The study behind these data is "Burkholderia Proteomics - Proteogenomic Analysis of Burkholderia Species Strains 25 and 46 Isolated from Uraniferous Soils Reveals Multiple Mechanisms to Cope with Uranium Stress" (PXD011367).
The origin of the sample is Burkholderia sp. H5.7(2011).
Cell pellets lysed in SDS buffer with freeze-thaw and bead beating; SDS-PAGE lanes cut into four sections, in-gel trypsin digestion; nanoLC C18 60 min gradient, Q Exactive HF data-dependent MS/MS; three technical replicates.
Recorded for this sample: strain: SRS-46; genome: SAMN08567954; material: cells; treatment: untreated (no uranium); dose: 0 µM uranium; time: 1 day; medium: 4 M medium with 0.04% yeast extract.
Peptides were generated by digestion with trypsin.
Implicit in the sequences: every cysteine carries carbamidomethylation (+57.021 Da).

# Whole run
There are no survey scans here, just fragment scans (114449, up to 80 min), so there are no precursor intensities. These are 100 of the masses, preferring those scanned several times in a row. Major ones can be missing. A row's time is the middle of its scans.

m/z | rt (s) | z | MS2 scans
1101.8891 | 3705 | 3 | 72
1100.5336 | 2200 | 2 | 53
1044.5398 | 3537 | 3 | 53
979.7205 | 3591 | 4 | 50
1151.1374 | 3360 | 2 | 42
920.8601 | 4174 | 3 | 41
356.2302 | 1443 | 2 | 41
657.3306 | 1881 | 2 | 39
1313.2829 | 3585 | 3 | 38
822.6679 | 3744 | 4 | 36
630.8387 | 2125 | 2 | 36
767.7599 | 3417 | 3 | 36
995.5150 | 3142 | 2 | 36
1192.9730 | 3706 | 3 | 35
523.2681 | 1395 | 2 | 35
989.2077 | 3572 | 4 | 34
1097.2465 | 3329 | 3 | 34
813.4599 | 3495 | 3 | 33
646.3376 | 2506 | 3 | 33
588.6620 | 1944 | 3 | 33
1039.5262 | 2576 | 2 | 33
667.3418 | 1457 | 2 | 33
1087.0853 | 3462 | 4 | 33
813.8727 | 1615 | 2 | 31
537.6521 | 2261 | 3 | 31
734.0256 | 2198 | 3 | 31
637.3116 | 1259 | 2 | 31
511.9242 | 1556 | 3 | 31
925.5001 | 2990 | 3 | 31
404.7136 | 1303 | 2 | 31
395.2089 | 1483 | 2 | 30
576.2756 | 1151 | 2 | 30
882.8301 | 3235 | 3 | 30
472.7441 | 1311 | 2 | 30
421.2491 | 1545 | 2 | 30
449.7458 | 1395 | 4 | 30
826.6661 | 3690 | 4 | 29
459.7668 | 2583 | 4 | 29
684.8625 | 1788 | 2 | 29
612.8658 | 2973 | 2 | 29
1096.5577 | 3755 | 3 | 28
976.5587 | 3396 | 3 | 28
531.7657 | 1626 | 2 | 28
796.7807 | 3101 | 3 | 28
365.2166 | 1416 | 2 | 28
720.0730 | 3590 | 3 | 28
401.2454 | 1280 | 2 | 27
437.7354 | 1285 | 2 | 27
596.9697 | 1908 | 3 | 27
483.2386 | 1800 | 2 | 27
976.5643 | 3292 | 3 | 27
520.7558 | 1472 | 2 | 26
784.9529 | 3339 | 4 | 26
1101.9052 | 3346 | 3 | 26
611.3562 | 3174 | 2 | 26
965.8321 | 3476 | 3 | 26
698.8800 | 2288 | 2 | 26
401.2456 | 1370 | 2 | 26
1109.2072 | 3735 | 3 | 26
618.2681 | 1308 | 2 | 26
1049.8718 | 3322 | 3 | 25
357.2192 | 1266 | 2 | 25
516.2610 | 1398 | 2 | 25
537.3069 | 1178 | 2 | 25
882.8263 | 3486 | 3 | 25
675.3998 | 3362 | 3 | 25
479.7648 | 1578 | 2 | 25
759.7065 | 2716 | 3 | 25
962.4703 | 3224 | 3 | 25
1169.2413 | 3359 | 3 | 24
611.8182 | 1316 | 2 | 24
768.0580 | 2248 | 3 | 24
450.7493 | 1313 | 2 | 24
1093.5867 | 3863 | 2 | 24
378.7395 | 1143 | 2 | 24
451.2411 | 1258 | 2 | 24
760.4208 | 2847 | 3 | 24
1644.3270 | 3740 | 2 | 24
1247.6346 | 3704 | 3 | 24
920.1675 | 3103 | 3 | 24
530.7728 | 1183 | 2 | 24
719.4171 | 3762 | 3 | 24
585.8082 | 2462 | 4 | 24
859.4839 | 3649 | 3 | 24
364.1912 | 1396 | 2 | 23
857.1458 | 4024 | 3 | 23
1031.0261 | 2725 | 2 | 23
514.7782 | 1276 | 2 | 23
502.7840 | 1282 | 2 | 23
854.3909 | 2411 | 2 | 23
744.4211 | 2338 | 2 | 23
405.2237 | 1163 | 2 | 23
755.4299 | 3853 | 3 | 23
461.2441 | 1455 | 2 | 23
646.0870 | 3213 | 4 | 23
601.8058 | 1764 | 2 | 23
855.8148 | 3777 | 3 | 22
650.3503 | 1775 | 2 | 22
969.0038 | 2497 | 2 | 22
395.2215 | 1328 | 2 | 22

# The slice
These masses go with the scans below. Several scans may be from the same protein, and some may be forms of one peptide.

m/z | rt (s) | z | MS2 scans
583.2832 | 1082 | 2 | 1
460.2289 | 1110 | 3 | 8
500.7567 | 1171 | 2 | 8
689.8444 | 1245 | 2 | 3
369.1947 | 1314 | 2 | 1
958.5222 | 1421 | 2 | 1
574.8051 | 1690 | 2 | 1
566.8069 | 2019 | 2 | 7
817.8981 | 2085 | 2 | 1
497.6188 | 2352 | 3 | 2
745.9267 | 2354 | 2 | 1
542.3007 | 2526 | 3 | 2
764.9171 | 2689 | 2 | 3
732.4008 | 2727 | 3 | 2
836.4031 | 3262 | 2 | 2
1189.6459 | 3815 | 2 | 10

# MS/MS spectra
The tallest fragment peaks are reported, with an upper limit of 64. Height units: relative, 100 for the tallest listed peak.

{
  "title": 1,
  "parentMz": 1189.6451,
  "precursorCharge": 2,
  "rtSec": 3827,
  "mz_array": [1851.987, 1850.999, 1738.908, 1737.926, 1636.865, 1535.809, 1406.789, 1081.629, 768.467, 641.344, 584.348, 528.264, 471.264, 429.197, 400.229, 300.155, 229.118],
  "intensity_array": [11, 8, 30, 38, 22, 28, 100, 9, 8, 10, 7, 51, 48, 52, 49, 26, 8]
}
Assignments: none made
Top candidate: unassigned

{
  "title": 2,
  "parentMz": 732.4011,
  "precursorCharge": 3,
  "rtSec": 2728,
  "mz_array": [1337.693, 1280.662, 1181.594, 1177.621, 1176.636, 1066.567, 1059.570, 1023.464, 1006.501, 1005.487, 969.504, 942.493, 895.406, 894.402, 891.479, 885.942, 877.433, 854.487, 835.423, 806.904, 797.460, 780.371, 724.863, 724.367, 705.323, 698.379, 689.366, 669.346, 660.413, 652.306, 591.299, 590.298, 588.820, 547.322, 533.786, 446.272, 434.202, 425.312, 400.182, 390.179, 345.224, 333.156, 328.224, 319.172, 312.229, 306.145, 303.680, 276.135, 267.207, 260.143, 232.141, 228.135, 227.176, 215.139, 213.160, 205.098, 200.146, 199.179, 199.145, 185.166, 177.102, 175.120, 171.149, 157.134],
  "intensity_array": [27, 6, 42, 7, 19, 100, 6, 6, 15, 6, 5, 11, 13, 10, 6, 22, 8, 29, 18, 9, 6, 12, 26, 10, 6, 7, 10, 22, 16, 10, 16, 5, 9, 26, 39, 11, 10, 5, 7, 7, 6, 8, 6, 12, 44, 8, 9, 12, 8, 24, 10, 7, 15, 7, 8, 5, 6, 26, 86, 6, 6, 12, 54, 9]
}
Assignments: [(171.149, "a2"), (175.120, "y1"), (177.102, "internal GF-CO"), (185.166, "internal VI-CO"), (199.145, "b2"), (199.179, "internal II-CO"), (200.146, "b2 isotope"), (205.098, "internal GF"), (213.160, "internal VI"), (215.139, "internal IT"), (227.176, "internal II"), (232.141, "y2"), (276.135, "internal FQ"), (306.145, "internal TGF"), (312.229, "b3"), (328.224, "internal IIT"), (333.156, "internal GFQ"), (345.224, "y3"), (390.179, "internal GFQG"), (400.182, "internal QGVD"), (425.312, "b4"), (434.202, "internal TGFQ"), (446.272, "y4"), (533.786, "y10++"), (547.322, "y5"), (591.299, "y11++"), (660.413, "y6"), (669.346, "y13++"), (724.367, "y14-H2O++"), (724.863, "y14-NH3++"), (797.460, "y7"), (806.904, "y15++"), (835.423, "y16++"), (854.487, "y8"), (877.433, "y17-NH3++"), (885.942, "y17++"), (942.493, "y18++"), (969.504, "y9"), (1066.567, "y10"), (1181.594, "y11"), (1280.662, "y12"), (1337.693, "y13")]
Top candidate: VVIITGFQGVDPDGHITTLGR, 0.99
From: Aspartokinase (CO711_02145, A0A081V345, Burkholderia cepacia)

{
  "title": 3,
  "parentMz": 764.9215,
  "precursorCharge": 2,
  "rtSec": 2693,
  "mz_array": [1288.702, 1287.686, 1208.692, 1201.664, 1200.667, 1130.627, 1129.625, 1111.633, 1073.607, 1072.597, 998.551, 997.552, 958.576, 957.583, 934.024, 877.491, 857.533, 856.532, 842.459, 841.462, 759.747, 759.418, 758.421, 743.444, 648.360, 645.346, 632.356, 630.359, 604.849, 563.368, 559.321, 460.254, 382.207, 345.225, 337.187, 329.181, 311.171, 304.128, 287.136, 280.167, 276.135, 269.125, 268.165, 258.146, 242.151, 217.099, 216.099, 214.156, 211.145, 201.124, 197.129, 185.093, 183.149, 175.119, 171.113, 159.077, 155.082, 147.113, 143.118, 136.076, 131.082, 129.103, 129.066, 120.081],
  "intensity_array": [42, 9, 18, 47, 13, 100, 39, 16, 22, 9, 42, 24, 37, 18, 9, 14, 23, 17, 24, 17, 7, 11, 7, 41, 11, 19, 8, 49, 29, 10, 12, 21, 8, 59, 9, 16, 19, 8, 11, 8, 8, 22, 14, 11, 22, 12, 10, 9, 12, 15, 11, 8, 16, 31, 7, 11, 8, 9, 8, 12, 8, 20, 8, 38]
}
Assignments: [(129.066, "b2"), (175.119, "y1"), (214.156, "a3"), (216.099, "internal SAG"), (242.151, "b3"), (258.146, "internal GLS"), (311.171, "b4-H2O"), (329.181, "b4"), (345.225, "y3"), (382.207, "b5-H2O"), (460.254, "y4"), (559.321, "y5"), (630.359, "y6"), (743.444, "y7"), (856.532, "y8"), (957.583, "y9"), (1072.597, "y10"), (1129.625, "y11"), (1200.667, "y12"), (1287.686, "y13")]
Top candidate: AGLSAGDTLIAVDGLR, 0.99
From: Peptidase M61 domain-containing protein (NCTC10661_04619, A0AAE8NHT7, Burkholderia cepacia)

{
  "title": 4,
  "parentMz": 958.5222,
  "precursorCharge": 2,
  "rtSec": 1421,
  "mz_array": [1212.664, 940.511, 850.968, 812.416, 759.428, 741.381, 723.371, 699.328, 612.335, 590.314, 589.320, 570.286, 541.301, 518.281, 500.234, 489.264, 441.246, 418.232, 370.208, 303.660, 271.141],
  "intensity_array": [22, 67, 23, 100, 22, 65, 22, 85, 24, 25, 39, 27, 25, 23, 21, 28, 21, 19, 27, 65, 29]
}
Assignments: none made
Top candidate: none found

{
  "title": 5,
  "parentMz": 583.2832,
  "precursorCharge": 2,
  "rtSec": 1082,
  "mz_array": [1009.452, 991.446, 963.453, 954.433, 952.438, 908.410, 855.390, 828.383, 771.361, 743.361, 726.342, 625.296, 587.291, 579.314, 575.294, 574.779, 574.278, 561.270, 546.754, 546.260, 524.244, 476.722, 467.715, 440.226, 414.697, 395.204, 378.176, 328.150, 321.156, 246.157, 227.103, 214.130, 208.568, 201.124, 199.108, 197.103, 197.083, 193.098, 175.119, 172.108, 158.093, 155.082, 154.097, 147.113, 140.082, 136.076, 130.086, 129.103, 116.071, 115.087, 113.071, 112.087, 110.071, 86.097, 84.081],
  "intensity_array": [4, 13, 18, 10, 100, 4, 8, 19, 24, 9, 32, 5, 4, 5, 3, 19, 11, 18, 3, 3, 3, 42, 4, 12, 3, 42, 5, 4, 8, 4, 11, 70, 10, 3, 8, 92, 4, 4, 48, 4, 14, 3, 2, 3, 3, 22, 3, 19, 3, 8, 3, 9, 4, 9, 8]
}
Assignments: [(112.087, "Imm-R-NH3"), (136.076, "Imm-Y"), (158.093, "y1-NH3"), (175.119, "y1"), (197.103, "b2-NH3"), (199.108, "internal PE-CO"), (214.130, "b2"), (227.103, "internal PE"), (321.156, "y2-NH3"), (328.150, "internal PET"), (378.176, "y3-NH3"), (395.204, "y3"), (414.697, "b8++"), (440.226, "b4"), (467.715, "y8-H2O++"), (476.722, "y8++"), (524.244, "y4"), (546.260, "y9-NH3++"), (574.278, "precursor-H2O++"), (625.296, "y5"), (726.342, "y6"), (771.361, "b7"), (828.383, "b8"), (855.390, "y7"), (952.438, "y8"), (963.453, "a9"), (991.446, "b9")]
Top candidate: GRPETTEGYR, 0.99
From: Peptidase M61 domain-containing protein (NCTC10661_04619, A0AAE8NHT7, Burkholderia cepacia)

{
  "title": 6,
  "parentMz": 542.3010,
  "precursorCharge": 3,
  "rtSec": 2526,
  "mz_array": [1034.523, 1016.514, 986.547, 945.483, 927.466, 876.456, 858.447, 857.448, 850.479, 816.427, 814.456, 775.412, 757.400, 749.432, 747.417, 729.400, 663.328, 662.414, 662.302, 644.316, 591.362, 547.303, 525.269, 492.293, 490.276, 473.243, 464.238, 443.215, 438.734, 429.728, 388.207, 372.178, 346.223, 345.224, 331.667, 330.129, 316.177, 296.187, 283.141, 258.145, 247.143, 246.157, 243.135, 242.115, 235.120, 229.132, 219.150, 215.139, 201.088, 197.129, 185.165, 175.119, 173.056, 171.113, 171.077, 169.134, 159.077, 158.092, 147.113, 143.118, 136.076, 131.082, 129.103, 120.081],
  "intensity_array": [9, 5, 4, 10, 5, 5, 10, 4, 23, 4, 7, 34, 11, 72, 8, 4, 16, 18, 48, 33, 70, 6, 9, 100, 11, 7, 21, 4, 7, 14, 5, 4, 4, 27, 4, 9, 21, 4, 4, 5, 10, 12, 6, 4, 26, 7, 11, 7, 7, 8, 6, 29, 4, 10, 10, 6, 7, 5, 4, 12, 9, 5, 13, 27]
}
Assignments: [(120.081, "Imm-F"), (131.082, "internal SA-CO"), (143.118, "internal AV-CO"), (158.092, "y1-NH3"), (159.077, "internal SA"), (169.134, "internal PV-CO"), (171.113, "internal AV"), (173.056, "internal GD"), (175.119, "y1"), (197.129, "internal PV"), (215.139, "internal LT"), (219.150, "internal VF-CO"), (229.132, "y2-NH3"), (235.120, "b2"), (246.157, "y2"), (247.143, "internal VF"), (258.145, "internal SAV"), (296.187, "y5++"), (316.177, "b3-H2O"), (331.667, "b7++"), (345.224, "y3"), (388.207, "b8++"), (429.728, "b9-H2O++"), (438.734, "b9++"), (473.243, "b10-H2O++"), (490.276, "b5"), (492.293, "y4"), (525.269, "internal PVGVGD"), (547.303, "b6"), (591.362, "y5"), (644.316, "b7-H2O"), (747.417, "a8"), (749.432, "y7"), (757.400, "b8-H2O"), (775.412, "b8"), (850.479, "y8"), (858.447, "b9-H2O"), (876.456, "b9"), (945.483, "b10-H2O"), (1016.514, "b11-H2O"), (1034.523, "b11")]
Top candidate: HPVGVGDLTSAVFVAR, 0.99
From: Pyridoxal kinase PdxY (pdxY, A0A2S8IVW6, Burkholderia cepacia)

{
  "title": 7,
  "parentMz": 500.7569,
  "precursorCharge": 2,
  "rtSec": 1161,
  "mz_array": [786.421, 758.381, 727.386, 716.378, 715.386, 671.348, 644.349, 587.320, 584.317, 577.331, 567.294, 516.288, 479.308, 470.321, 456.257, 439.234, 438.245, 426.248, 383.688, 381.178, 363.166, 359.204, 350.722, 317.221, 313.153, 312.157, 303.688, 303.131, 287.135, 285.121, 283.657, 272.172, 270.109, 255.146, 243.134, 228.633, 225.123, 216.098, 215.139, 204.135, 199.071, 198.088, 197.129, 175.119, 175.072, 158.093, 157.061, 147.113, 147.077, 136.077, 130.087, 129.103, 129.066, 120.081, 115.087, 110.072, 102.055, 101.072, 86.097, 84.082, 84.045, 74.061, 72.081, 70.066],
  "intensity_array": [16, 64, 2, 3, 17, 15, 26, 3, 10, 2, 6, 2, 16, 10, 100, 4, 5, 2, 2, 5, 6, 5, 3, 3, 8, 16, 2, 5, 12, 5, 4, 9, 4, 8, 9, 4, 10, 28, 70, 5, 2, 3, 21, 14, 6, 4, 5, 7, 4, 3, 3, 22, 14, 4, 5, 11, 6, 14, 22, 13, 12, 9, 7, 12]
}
Assignments: [(70.066, "Imm-P"), (84.045, "Imm-E-H2O"), (86.097, "Imm-L/I"), (101.072, "Imm-Q"), (102.055, "a1"), (147.077, "internal SS-CO"), (157.061, "internal SS-H2O"), (158.093, "y1-NH3"), (175.072, "internal SS"), (175.119, "y1"), (198.088, "internal SQ-H2O"), (215.139, "a2"), (216.098, "internal SQ"), (225.123, "b2-H2O"), (228.633, "y4++"), (243.134, "b2"), (255.146, "y2-NH3"), (272.172, "y2"), (283.657, "y5-H2O++"), (285.121, "internal SSQ-H2O"), (303.131, "internal SSQ"), (312.157, "b3-H2O"), (313.153, "internal SQP"), (359.204, "y3"), (438.245, "y4-H2O"), (439.234, "y4-NH3"), (456.257, "y4"), (567.294, "y5-NH3"), (584.317, "y5"), (671.348, "y6"), (758.381, "y7")]
Top candidate: EISSQPSPR, 0.99
From: Aspartokinase (CO711_02145, A0A081V345, Burkholderia cepacia)

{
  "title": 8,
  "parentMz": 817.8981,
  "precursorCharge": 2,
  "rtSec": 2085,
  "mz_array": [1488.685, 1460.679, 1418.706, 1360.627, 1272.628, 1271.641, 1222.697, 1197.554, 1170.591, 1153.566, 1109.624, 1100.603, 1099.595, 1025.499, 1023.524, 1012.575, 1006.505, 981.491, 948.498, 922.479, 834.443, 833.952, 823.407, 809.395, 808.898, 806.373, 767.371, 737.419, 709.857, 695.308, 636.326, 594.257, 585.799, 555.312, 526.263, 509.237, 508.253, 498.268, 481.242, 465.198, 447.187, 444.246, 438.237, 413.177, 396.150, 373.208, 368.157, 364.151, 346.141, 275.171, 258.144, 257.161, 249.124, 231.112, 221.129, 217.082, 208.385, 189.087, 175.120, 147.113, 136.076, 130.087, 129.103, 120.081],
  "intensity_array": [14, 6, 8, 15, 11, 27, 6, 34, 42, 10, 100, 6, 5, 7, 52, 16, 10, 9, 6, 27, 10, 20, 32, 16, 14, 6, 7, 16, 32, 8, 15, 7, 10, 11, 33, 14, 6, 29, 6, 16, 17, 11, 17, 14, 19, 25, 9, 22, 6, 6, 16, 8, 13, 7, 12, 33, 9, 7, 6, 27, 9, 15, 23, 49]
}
Assignments: [(120.081, "Imm-F"), (129.103, "y1-H2O"), (130.087, "y1-NH3"), (136.076, "Imm-Y"), (147.113, "y1"), (189.087, "a2"), (217.082, "b2"), (221.129, "internal FT-CO"), (231.112, "internal FT-H2O"), (249.124, "internal FT"), (257.161, "y2-H2O"), (258.144, "y2-NH3"), (275.171, "y2"), (346.141, "b3-H2O"), (364.151, "b3"), (438.237, "y3"), (447.187, "b4-H2O"), (465.198, "b4"), (585.799, "y10++"), (594.257, "b5-H2O"), (636.326, "y11++"), (695.308, "b6-H2O"), (709.857, "y12++"), (767.371, "y13++"), (806.373, "y7-NH3"), (808.898, "precursor-H2O++"), (809.395, "precursor-H2O++ isotope"), (823.407, "y7"), (922.479, "y8"), (1006.505, "y9-NH3"), (1023.524, "y9"), (1025.499, "b9"), (1153.566, "y10-NH3"), (1170.591, "y10"), (1197.554, "b11"), (1271.641, "y11"), (1360.627, "b12"), (1418.706, "y12"), (1460.679, "a13"), (1488.685, "b13")]
Top candidate: TDFTFTVGRGDYQK, 0.99
From: Aspartokinase (CO711_02145, A0A081V345, Burkholderia cepacia)

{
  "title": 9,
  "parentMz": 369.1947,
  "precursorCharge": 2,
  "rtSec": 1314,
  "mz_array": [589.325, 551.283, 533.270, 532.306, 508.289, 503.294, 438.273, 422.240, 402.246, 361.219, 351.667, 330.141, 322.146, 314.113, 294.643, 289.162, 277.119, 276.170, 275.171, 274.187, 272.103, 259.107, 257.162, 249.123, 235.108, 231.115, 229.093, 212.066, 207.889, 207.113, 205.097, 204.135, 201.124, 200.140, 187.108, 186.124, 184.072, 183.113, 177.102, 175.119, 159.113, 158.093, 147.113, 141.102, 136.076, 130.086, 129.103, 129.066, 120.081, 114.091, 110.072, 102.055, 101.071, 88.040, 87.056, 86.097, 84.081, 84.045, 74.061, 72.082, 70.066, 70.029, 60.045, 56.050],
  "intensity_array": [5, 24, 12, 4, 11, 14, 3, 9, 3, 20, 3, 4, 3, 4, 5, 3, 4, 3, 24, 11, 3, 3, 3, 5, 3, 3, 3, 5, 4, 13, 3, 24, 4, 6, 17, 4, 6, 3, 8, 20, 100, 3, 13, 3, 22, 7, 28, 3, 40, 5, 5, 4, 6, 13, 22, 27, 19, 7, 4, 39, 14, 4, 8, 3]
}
Assignments: [(60.045, "a1"), (72.082, "Imm-V"), (84.045, "Imm-E-H2O"), (84.081, "Imm-K-NH3"), (101.071, "internal AG-CO"), (102.055, "Imm-E"), (120.081, "Imm-F"), (129.066, "internal AG"), (129.103, "y1-H2O"), (130.086, "y1-NH3"), (147.113, "y1"), (159.113, "a2"), (186.124, "y2-H2O"), (187.108, "b2"), (204.135, "y2"), (249.123, "internal EF-CO"), (257.162, "y3-H2O"), (259.107, "internal EF-H2O"), (275.171, "y3"), (277.119, "internal EF"), (422.240, "y4"), (533.270, "y5-H2O"), (551.283, "y5")]
Top candidate: SVEFAGK, 0.99
From: Aspartokinase (CO711_02145, A0A081V345, Burkholderia cepacia)

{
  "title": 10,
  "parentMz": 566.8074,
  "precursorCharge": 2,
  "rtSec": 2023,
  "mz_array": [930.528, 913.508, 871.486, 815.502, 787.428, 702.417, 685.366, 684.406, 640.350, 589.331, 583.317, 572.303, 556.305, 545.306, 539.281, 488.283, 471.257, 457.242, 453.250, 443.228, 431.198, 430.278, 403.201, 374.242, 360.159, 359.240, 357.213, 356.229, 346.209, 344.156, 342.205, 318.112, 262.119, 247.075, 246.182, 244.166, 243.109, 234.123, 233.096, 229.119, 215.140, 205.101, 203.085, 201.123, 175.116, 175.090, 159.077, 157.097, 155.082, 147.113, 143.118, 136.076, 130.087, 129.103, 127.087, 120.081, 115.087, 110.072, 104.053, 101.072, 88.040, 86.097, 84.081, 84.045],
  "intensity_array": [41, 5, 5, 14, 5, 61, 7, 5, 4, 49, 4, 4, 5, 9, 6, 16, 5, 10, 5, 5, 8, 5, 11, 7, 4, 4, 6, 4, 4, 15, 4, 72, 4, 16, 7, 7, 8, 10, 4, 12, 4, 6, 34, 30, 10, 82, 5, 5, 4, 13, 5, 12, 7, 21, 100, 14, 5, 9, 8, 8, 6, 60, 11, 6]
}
Assignments: [(84.045, "Imm-Q-NH3"), (84.081, "Imm-K-NH3"), (86.097, "Imm-L/I"), (88.040, "Imm-D"), (101.072, "Imm-Q"), (104.053, "Imm-M"), (129.103, "y1-H2O"), (130.087, "y1-NH3"), (147.113, "y1"), (175.090, "a2"), (201.123, "internal DI-CO"), (203.085, "b2"), (215.140, "internal LT"), (229.119, "internal DI"), (243.109, "internal NQ"), (246.182, "y2"), (247.075, "internal MD"), (318.112, "b3"), (342.205, "internal DIL"), (344.156, "internal TNQ"), (356.229, "y3-H2O"), (357.213, "y3-NH3"), (360.159, "internal MDI"), (374.242, "y3"), (403.201, "a4"), (431.198, "b4"), (443.228, "internal TNQV"), (457.242, "internal LTNQ"), (471.257, "y4-NH3"), (488.283, "y4"), (572.303, "y5-NH3"), (589.331, "y5"), (684.406, "y6-H2O"), (702.417, "y6"), (815.502, "y7"), (913.508, "y8-NH3"), (930.528, "y8")]
Top candidate: AMDILTNQVK, 0.99
From: Aspartokinase (CO711_02145, A0A081V345, Burkholderia cepacia)

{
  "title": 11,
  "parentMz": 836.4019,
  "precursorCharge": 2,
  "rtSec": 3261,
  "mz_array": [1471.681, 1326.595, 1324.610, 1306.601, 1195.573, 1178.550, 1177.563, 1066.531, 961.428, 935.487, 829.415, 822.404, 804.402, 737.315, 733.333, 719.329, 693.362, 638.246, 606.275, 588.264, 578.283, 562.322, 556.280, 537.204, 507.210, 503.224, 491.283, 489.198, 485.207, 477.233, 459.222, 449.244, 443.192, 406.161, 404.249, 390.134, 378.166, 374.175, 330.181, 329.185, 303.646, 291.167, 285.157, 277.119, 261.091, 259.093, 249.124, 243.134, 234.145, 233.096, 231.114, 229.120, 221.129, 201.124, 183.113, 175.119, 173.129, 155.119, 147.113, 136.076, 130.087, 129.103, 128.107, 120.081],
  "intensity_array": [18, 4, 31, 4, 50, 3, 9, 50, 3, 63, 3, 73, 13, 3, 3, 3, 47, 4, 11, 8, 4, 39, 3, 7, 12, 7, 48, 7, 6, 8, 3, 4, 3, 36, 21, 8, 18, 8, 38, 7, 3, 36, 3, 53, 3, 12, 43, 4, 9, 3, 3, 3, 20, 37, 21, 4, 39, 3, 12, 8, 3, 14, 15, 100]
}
Assignments: [(120.081, "Imm-F"), (129.103, "y1-H2O"), (130.087, "y1-NH3"), (147.113, "y1"), (173.129, "a2"), (183.113, "b2-H2O"), (201.124, "b2"), (221.129, "internal TF-CO"), (231.114, "internal TF-H2O"), (233.096, "internal EM-CO"), (234.145, "y2"), (243.134, "internal LE"), (249.124, "internal TF"), (259.093, "internal EE"), (261.091, "internal EM"), (277.119, "internal FE"), (291.167, "y3"), (329.185, "internal ASLG"), (330.181, "b3-H2O"), (374.175, "internal EML"), (378.166, "internal TFE"), (390.134, "internal EEM"), (404.249, "y4"), (406.161, "internal FEE"), (449.244, "a4"), (459.222, "b4-H2O"), (477.233, "b4"), (491.283, "y5"), (507.210, "internal TFEE"), (537.204, "internal FEEM"), (562.322, "y6"), (578.283, "a5"), (588.264, "b5-H2O"), (606.275, "b5"), (693.362, "y7"), (737.315, "b6"), (804.402, "y8-H2O"), (822.404, "y8"), (935.487, "y9"), (961.428, "b8-H2O"), (1066.531, "y10"), (1177.563, "y11-H2O"), (1178.550, "y11-NH3"), (1195.573, "y11"), (1306.601, "y12-H2O"), (1324.610, "y12"), (1471.681, "y13")]
Top candidate: VTFEEMLEMASLGSK, 0.99
From: Aspartokinase (CO711_02145, A0A081V345, Burkholderia cepacia)

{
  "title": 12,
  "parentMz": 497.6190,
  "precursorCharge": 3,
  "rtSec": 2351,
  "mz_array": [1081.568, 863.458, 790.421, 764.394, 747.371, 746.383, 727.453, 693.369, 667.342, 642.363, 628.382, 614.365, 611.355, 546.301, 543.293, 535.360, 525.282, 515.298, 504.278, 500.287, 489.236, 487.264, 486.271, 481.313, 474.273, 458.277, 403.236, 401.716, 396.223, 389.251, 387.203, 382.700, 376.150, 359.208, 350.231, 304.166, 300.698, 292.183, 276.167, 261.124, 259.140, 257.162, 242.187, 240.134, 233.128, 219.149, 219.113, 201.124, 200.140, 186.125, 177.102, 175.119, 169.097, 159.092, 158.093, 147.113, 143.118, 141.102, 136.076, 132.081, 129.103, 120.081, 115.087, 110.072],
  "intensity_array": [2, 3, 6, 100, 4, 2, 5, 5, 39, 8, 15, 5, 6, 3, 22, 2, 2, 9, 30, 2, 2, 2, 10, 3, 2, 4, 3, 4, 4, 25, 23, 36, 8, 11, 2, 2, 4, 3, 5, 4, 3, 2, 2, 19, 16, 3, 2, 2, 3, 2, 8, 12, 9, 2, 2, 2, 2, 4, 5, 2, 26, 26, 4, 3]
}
Assignments: [(120.081, "Imm-F"), (136.076, "Imm-Y"), (141.102, "internal PA-CO"), (158.093, "y1-NH3"), (169.097, "internal PA"), (175.119, "y1"), (186.125, "y3-H2O++"), (219.113, "internal AF"), (233.128, "internal PY-CO"), (240.134, "internal PAA"), (242.187, "b2"), (259.140, "y2-NH3"), (261.124, "internal PY"), (276.167, "y2"), (376.150, "internal PYD"), (382.700, "y6++"), (387.203, "internal PAAF"), (389.251, "y3"), (481.313, "b5"), (486.271, "y4-H2O"), (489.236, "internal PYDL"), (504.278, "y4"), (543.293, "b10-NH3++"), (611.355, "b6-NH3"), (628.382, "b6"), (667.342, "y5"), (727.453, "b7"), (746.383, "y6-H2O"), (747.371, "y6-NH3"), (764.394, "y6"), (863.458, "y7"), (1081.568, "y9")]
Top candidate: IKPAAFVPYDLTR, 0.98
From: Peptidase M61 domain-containing protein (NCTC10661_04619, A0AAE8NHT7, Burkholderia cepacia)

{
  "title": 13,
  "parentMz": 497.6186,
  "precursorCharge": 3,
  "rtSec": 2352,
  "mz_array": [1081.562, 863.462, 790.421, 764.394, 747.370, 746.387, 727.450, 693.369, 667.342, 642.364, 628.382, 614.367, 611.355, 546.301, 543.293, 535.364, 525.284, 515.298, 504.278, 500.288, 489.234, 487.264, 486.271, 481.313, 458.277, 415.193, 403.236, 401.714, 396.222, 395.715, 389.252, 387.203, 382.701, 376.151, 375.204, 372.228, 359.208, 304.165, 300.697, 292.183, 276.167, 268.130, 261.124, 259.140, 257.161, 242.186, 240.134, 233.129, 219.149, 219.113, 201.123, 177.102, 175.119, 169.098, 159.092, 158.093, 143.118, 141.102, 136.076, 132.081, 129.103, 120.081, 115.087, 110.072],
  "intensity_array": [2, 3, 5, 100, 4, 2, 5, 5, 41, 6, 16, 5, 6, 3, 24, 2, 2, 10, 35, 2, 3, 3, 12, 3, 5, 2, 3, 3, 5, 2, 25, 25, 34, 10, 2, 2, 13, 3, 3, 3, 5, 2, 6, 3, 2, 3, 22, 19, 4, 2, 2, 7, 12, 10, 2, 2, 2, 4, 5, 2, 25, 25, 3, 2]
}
Same precursor as scan 12 and at about the same time. Recurring here: scan 12's y2, y3, y4, y5, y6, y6++, y7 and y9.
Assignments: [(120.081, "Imm-F"), (136.076, "Imm-Y"), (141.102, "internal PA-CO"), (158.093, "y1-NH3"), (169.098, "internal PA"), (175.119, "y1"), (219.113, "internal AF"), (233.129, "internal PY-CO"), (240.134, "internal PAA"), (242.186, "b2"), (259.140, "y2-NH3"), (261.124, "internal PY"), (276.167, "y2"), (372.228, "y3-NH3"), (376.151, "internal PYD"), (382.701, "y6++"), (387.203, "internal PAAF"), (389.252, "y3"), (481.313, "b5"), (486.271, "y4-H2O"), (489.234, "internal PYDL"), (504.278, "y4"), (543.293, "b10-NH3++"), (611.355, "b6-NH3"), (628.382, "b6"), (667.342, "y5"), (727.450, "b7"), (746.387, "y6-H2O"), (747.370, "y6-NH3"), (764.394, "y6"), (863.462, "y7"), (1081.562, "y9")]
Top candidate: IKPAAFVPYDLTR, 0.98
From: Peptidase M61 domain-containing protein (NCTC10661_04619, A0AAE8NHT7, Burkholderia cepacia)

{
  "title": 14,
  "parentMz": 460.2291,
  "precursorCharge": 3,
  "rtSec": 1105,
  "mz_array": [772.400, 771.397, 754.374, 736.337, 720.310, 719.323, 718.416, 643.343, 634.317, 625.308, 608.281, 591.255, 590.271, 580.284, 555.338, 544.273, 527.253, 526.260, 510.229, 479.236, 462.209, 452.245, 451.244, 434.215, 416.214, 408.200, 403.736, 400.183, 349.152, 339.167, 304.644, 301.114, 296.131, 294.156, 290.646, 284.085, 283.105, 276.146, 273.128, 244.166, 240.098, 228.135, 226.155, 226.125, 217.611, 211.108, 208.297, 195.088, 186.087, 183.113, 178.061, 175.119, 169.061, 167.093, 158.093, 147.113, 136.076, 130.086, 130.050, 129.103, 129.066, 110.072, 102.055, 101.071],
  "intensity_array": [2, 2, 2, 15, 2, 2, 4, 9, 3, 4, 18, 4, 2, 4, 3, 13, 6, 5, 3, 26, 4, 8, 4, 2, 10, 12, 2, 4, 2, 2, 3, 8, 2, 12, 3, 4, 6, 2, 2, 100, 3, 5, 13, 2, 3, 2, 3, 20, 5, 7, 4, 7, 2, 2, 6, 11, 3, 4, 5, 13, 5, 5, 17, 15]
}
Assignments: [(101.071, "Imm-Q"), (102.055, "Imm-E"), (110.072, "Imm-H"), (129.103, "y1-H2O"), (130.086, "y1-NH3"), (147.113, "y1"), (158.093, "internal NA-CO"), (167.093, "a2"), (186.087, "internal NA"), (195.088, "b2"), (226.155, "y2-H2O"), (228.135, "internal QV"), (244.166, "y2"), (276.146, "b3-H2O"), (294.156, "b3"), (296.131, "b6-NH3++"), (301.114, "internal QGD"), (304.644, "b6++"), (400.183, "internal VQGD"), (408.200, "b4"), (416.214, "y4"), (451.244, "a5"), (462.209, "b5-NH3"), (479.236, "b5"), (526.260, "y5-H2O"), (544.273, "y5"), (580.284, "a6"), (590.271, "b6-H2O"), (591.255, "b6-NH3"), (608.281, "b6"), (643.343, "y6"), (736.337, "b7"), (754.374, "y7-NH3"), (771.397, "y7")]
Top candidate: GHVNAEQVQGDPK, 0.99
From: Aspartokinase (CO711_02145, A0A081V345, Burkholderia cepacia)

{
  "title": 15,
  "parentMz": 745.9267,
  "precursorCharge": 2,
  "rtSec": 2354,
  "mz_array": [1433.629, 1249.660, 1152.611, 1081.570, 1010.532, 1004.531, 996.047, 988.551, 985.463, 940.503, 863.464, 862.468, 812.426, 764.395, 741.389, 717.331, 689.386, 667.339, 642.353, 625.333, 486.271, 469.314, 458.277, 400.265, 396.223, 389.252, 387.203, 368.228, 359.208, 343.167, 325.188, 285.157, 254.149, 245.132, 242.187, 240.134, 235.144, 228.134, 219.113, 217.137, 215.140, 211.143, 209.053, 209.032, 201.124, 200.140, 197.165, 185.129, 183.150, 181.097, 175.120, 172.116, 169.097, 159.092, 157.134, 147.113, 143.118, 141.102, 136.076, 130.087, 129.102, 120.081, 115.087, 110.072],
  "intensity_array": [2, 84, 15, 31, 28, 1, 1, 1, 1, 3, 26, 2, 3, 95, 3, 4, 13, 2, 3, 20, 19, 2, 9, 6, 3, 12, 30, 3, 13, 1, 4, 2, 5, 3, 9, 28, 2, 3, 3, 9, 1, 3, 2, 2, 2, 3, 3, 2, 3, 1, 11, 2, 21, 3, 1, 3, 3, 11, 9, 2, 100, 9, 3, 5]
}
Same neutral mass as scan 12, at another charge and at about the same time. Shared peaks include scan 12's b2, y1, y3, y5, y6, y7 and y9.
Assignments: [(120.081, "Imm-F"), (136.076, "Imm-Y"), (141.102, "internal PA-CO"), (169.097, "internal PA"), (175.120, "y1"), (215.140, "internal LT"), (219.113, "internal AF"), (240.134, "internal PAA"), (242.187, "b2"), (368.228, "internal KPAA"), (387.203, "internal PAAF"), (389.252, "y3"), (486.271, "y4-H2O"), (625.333, "y11++"), (667.339, "y5"), (689.386, "y12++"), (764.395, "y6"), (863.464, "y7"), (1010.532, "y8"), (1081.570, "y9"), (1152.611, "y10"), (1249.660, "y11")]
Top candidate: IKPAAFVPYDLTR, 0.99
From: Peptidase M61 domain-containing protein (NCTC10661_04619, A0AAE8NHT7, Burkholderia cepacia)

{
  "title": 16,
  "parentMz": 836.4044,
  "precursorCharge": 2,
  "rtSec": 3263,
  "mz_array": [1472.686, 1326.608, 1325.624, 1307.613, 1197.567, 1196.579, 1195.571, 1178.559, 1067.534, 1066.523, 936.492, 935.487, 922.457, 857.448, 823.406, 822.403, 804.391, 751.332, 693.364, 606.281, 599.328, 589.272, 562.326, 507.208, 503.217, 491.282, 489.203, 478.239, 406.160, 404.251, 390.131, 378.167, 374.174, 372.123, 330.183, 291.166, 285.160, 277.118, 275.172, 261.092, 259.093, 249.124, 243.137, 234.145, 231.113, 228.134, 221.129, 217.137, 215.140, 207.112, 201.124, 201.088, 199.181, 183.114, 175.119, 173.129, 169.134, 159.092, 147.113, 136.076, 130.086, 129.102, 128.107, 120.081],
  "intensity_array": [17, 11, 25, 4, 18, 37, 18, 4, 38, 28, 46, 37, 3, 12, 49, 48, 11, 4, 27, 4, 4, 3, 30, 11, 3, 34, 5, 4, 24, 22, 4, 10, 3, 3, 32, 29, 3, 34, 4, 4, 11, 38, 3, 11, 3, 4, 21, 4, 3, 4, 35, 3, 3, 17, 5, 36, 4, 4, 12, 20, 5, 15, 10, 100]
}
Same precursor as scan 11 and at about the same time. The peaks in common include scan 11's y4, y5, y6, y7, y8, y9, y10 and y11.
Assignments: [(120.081, "Imm-F"), (129.102, "y1-H2O"), (130.086, "y1-NH3"), (147.113, "y1"), (173.129, "a2"), (183.114, "b2-H2O"), (201.124, "b2"), (221.129, "internal TF-CO"), (231.113, "internal TF-H2O"), (234.145, "y2"), (249.124, "internal TF"), (259.093, "internal EE"), (261.092, "internal EM"), (277.118, "internal FE"), (291.166, "y3"), (330.183, "b3-H2O"), (372.123, "internal EEM-H2O"), (374.174, "internal EML"), (378.167, "internal TFE"), (390.131, "internal EEM"), (404.251, "y4"), (406.160, "internal FEE"), (491.282, "y5"), (503.217, "internal EEML"), (507.208, "internal TFEE"), (562.326, "y6"), (606.281, "b5"), (693.364, "y7"), (804.391, "y8-H2O"), (822.403, "y8"), (823.406, "y8 isotope"), (935.487, "y9"), (1066.523, "y10"), (1195.571, "y11")]
Top candidate: VTFEEMLEMASLGSK, 0.99
From: Aspartokinase (CO711_02145, A0A081V345, Burkholderia cepacia)

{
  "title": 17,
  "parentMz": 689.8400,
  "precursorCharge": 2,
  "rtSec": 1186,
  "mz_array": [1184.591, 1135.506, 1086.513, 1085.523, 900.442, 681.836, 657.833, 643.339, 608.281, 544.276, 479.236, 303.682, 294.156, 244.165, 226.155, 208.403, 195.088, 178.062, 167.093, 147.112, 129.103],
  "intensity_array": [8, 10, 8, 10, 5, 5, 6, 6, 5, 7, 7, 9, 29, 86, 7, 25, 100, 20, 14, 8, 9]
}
The same neutral mass as scan 14, in a different charge state. The peaks in common include that scan's b2, b3, b5, b6, y1, y2, y5 and y6.
Assignments: [(129.103, "y1-H2O"), (147.112, "y1"), (167.093, "a2"), (195.088, "b2"), (226.155, "y2-H2O"), (244.165, "y2"), (294.156, "b3"), (479.236, "b5"), (544.276, "y5"), (608.281, "b6"), (643.339, "y6"), (900.442, "y8"), (1085.523, "y10"), (1135.506, "b11"), (1184.591, "y11")]
Top candidate: GHVNAEQVQGDPK, 0.99
From: Aspartokinase (CO711_02145, A0A081V345, Burkholderia cepacia)

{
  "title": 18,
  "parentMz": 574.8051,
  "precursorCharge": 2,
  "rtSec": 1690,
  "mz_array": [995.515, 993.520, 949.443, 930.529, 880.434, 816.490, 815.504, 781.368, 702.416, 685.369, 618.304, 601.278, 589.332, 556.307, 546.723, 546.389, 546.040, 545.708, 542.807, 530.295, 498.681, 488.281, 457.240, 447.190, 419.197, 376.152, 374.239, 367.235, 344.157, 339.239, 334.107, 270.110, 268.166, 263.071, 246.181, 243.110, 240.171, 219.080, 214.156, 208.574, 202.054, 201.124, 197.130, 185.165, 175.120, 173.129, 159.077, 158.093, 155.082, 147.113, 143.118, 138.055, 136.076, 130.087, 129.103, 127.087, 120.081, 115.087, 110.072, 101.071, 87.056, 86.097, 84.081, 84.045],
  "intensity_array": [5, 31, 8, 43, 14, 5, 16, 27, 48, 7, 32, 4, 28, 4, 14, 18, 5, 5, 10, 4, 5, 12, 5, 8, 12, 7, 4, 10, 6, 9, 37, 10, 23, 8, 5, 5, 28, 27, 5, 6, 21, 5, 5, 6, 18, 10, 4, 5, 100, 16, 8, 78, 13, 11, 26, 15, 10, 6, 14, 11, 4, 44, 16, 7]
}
Against scan 10, this peptide measures about 16.00 Da heavier. Recurring here: scan 10's y1, y2, y3, y4, y5, y6, y7 and y8. Shifted by that mass: that scan's b2 to 219.080, b3 to 334.107, b4 to 447.190.
Assignments: [(84.045, "Imm-Q-NH3"), (84.081, "Imm-K-NH3"), (86.097, "Imm-L/I"), (87.056, "Imm-N"), (101.071, "Imm-Q"), (129.103, "y1-H2O"), (130.087, "y1-NH3"), (147.113, "y1"), (155.082, "b2-CH4SO"), (219.080, "b2"), (246.181, "y2"), (270.110, "b3-CH4SO"), (334.107, "b3"), (344.157, "internal TNQ"), (374.239, "y3"), (376.152, "internal M[Oxidation]DI"), (419.197, "a4"), (447.190, "b4"), (457.240, "internal LTNQ"), (488.281, "y4"), (542.807, "precursor-CH4SO++"), (589.332, "y5"), (702.416, "y6"), (815.504, "y7"), (930.529, "y8")]
Top candidate: AM[Oxidation]DILTNQVK, 0.99
From: Aspartokinase (CO711_02145, A0A081V345, Burkholderia cepacia)

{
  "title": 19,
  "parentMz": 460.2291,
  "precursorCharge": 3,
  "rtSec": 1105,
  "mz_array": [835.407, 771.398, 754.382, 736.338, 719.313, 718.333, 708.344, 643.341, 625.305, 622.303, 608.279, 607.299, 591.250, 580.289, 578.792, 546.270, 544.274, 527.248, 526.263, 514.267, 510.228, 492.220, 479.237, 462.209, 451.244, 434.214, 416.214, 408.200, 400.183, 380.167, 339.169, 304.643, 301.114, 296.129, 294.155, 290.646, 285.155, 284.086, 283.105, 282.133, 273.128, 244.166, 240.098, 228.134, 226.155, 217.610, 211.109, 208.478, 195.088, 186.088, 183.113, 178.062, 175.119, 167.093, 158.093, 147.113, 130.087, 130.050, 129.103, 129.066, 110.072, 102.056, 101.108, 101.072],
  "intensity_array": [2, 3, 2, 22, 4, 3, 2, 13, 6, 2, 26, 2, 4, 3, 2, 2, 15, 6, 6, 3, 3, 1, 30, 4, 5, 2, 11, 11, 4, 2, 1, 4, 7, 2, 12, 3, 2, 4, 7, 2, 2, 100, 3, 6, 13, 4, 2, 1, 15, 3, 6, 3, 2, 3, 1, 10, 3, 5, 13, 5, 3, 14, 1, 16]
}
Same precursor as scan 14 and at about the same time. Recurring here: that scan's b6++, b7, y1, y2, y4, y5, y6 and y7.
Assignments: [(101.072, "Imm-Q"), (101.108, "Imm-K"), (102.056, "Imm-E"), (110.072, "Imm-H"), (129.103, "y1-H2O"), (130.087, "y1-NH3"), (147.113, "y1"), (158.093, "internal NA-CO"), (167.093, "a2"), (186.088, "internal NA"), (195.088, "b2"), (226.155, "y2-H2O"), (228.134, "internal QV"), (244.166, "y2"), (285.155, "internal VNA"), (294.155, "b3"), (296.129, "b6-NH3++"), (301.114, "internal QGD"), (304.643, "b6++"), (400.183, "internal VQGD"), (408.200, "b4"), (416.214, "y4"), (451.244, "a5"), (462.209, "b5-NH3"), (479.237, "b5"), (526.263, "y5-H2O"), (527.248, "y5-NH3"), (544.274, "y5"), (580.289, "a6"), (591.250, "b6-NH3"), (608.279, "b6"), (643.341, "y6"), (708.344, "a7"), (718.333, "b7-H2O"), (719.313, "b7-NH3"), (736.338, "b7"), (771.398, "y7"), (835.407, "b8")]
Top candidate: GHVNAEQVQGDPK, 0.99
From: Aspartokinase (CO711_02145, A0A081V345, Burkholderia cepacia)

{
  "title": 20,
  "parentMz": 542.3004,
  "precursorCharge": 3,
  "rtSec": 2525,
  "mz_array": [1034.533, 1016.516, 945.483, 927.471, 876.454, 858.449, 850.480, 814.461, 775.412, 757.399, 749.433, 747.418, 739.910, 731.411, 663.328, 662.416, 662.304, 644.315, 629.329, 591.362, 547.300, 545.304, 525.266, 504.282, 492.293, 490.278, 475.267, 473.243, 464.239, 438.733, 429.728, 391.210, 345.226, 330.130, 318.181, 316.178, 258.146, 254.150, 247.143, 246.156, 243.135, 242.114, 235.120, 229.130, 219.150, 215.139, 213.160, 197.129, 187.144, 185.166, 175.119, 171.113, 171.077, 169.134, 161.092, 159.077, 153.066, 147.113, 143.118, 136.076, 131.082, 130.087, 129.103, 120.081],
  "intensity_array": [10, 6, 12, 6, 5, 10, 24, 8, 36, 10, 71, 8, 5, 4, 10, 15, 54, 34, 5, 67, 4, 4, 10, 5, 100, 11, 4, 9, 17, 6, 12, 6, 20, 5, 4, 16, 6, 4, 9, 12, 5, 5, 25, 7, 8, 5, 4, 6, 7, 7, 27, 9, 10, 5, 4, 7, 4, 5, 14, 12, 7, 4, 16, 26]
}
The same precursor as scan 6 and at about the same time. Shared peaks include that scan's b11, y1, y2, y3, y4, y5, y7 and y8.
Assignments: [(120.081, "Imm-F"), (131.082, "internal SA-CO"), (143.118, "internal AV-CO"), (159.077, "internal SA"), (169.134, "internal PV-CO"), (171.113, "internal AV"), (175.119, "y1"), (187.144, "internal LT-CO"), (197.129, "internal PV"), (215.139, "internal LT"), (219.150, "internal VF-CO"), (229.130, "y2-NH3"), (235.120, "b2"), (246.156, "y2"), (247.143, "internal VF"), (254.150, "internal PVG"), (258.146, "internal SAV"), (316.178, "b3-H2O"), (318.181, "internal AVF"), (345.226, "y3"), (391.210, "b4"), (429.728, "b9-H2O++"), (438.733, "b9++"), (473.243, "b10-H2O++"), (475.267, "y4-NH3"), (490.278, "b5"), (492.293, "y4"), (525.266, "internal PVGVGD"), (547.300, "b6"), (591.362, "y5"), (644.315, "b7-H2O"), (747.418, "a8"), (749.433, "y7"), (757.399, "b8-H2O"), (775.412, "b8"), (850.480, "y8"), (858.449, "b9-H2O"), (876.454, "b9"), (945.483, "b10-H2O"), (1016.516, "b11-H2O"), (1034.533, "b11")]
Top candidate: HPVGVGDLTSAVFVAR, 0.99
From: Pyridoxal kinase PdxY (pdxY, A0A2S8IVW6, Burkholderia cepacia)

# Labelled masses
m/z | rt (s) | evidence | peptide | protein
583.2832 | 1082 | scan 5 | GRPETTEGYR | Peptidase M61 domain-containing protein (A0AAE8NHT7)
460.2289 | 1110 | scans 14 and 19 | GHVNAEQVQGDPK | Aspartokinase (A0A081V345)
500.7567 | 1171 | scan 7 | EISSQPSPR | Aspartokinase (A0A081V345)
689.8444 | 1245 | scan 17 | GHVNAEQVQGDPK | Aspartokinase (A0A081V345)
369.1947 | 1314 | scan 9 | SVEFAGK | Aspartokinase (A0A081V345)
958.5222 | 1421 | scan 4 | unknown | -
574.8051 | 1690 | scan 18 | AM[Oxidation]DILTNQVK | Aspartokinase (A0A081V345)
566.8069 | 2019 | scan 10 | AMDILTNQVK | Aspartokinase (A0A081V345)
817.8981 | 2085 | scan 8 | TDFTFTVGRGDYQK | Aspartokinase (A0A081V345)
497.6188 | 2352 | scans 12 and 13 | IKPAAFVPYDLTR | Peptidase M61 domain-containing protein (A0AAE8NHT7)
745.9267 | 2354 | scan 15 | IKPAAFVPYDLTR | Peptidase M61 domain-containing protein (A0AAE8NHT7)
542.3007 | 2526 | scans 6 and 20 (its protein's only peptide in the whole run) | HPVGVGDLTSAVFVAR | pdxY (rests on one peptide)
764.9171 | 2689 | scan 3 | AGLSAGDTLIAVDGLR | Peptidase M61 domain-containing protein (A0AAE8NHT7)
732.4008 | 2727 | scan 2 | VVIITGFQGVDPDGHITTLGR | Aspartokinase (A0A081V345)
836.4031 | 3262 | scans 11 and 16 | VTFEEMLEMASLGSK | Aspartokinase (A0A081V345)
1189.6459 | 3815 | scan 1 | unknown | -

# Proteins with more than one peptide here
- Scans 2, 7, 8, 9, 10, 11, 14, 16, 17, 18 and 19: 7 peptides of Aspartokinase (CO711_02145, A0A081V345, Burkholderia cepacia). These scans cover residues 56-64, 130-150, 195-209, 215-221 and 313-349 of its 417 residues.
- Scans 3, 5, 12, 13 and 15: 3 peptides of Peptidase M61 domain-containing protein (NCTC10661_04619, A0AAE8NHT7, Burkholderia cepacia). These scans cover residues 269-278, 297-309 and 519-534 of its 599 residues.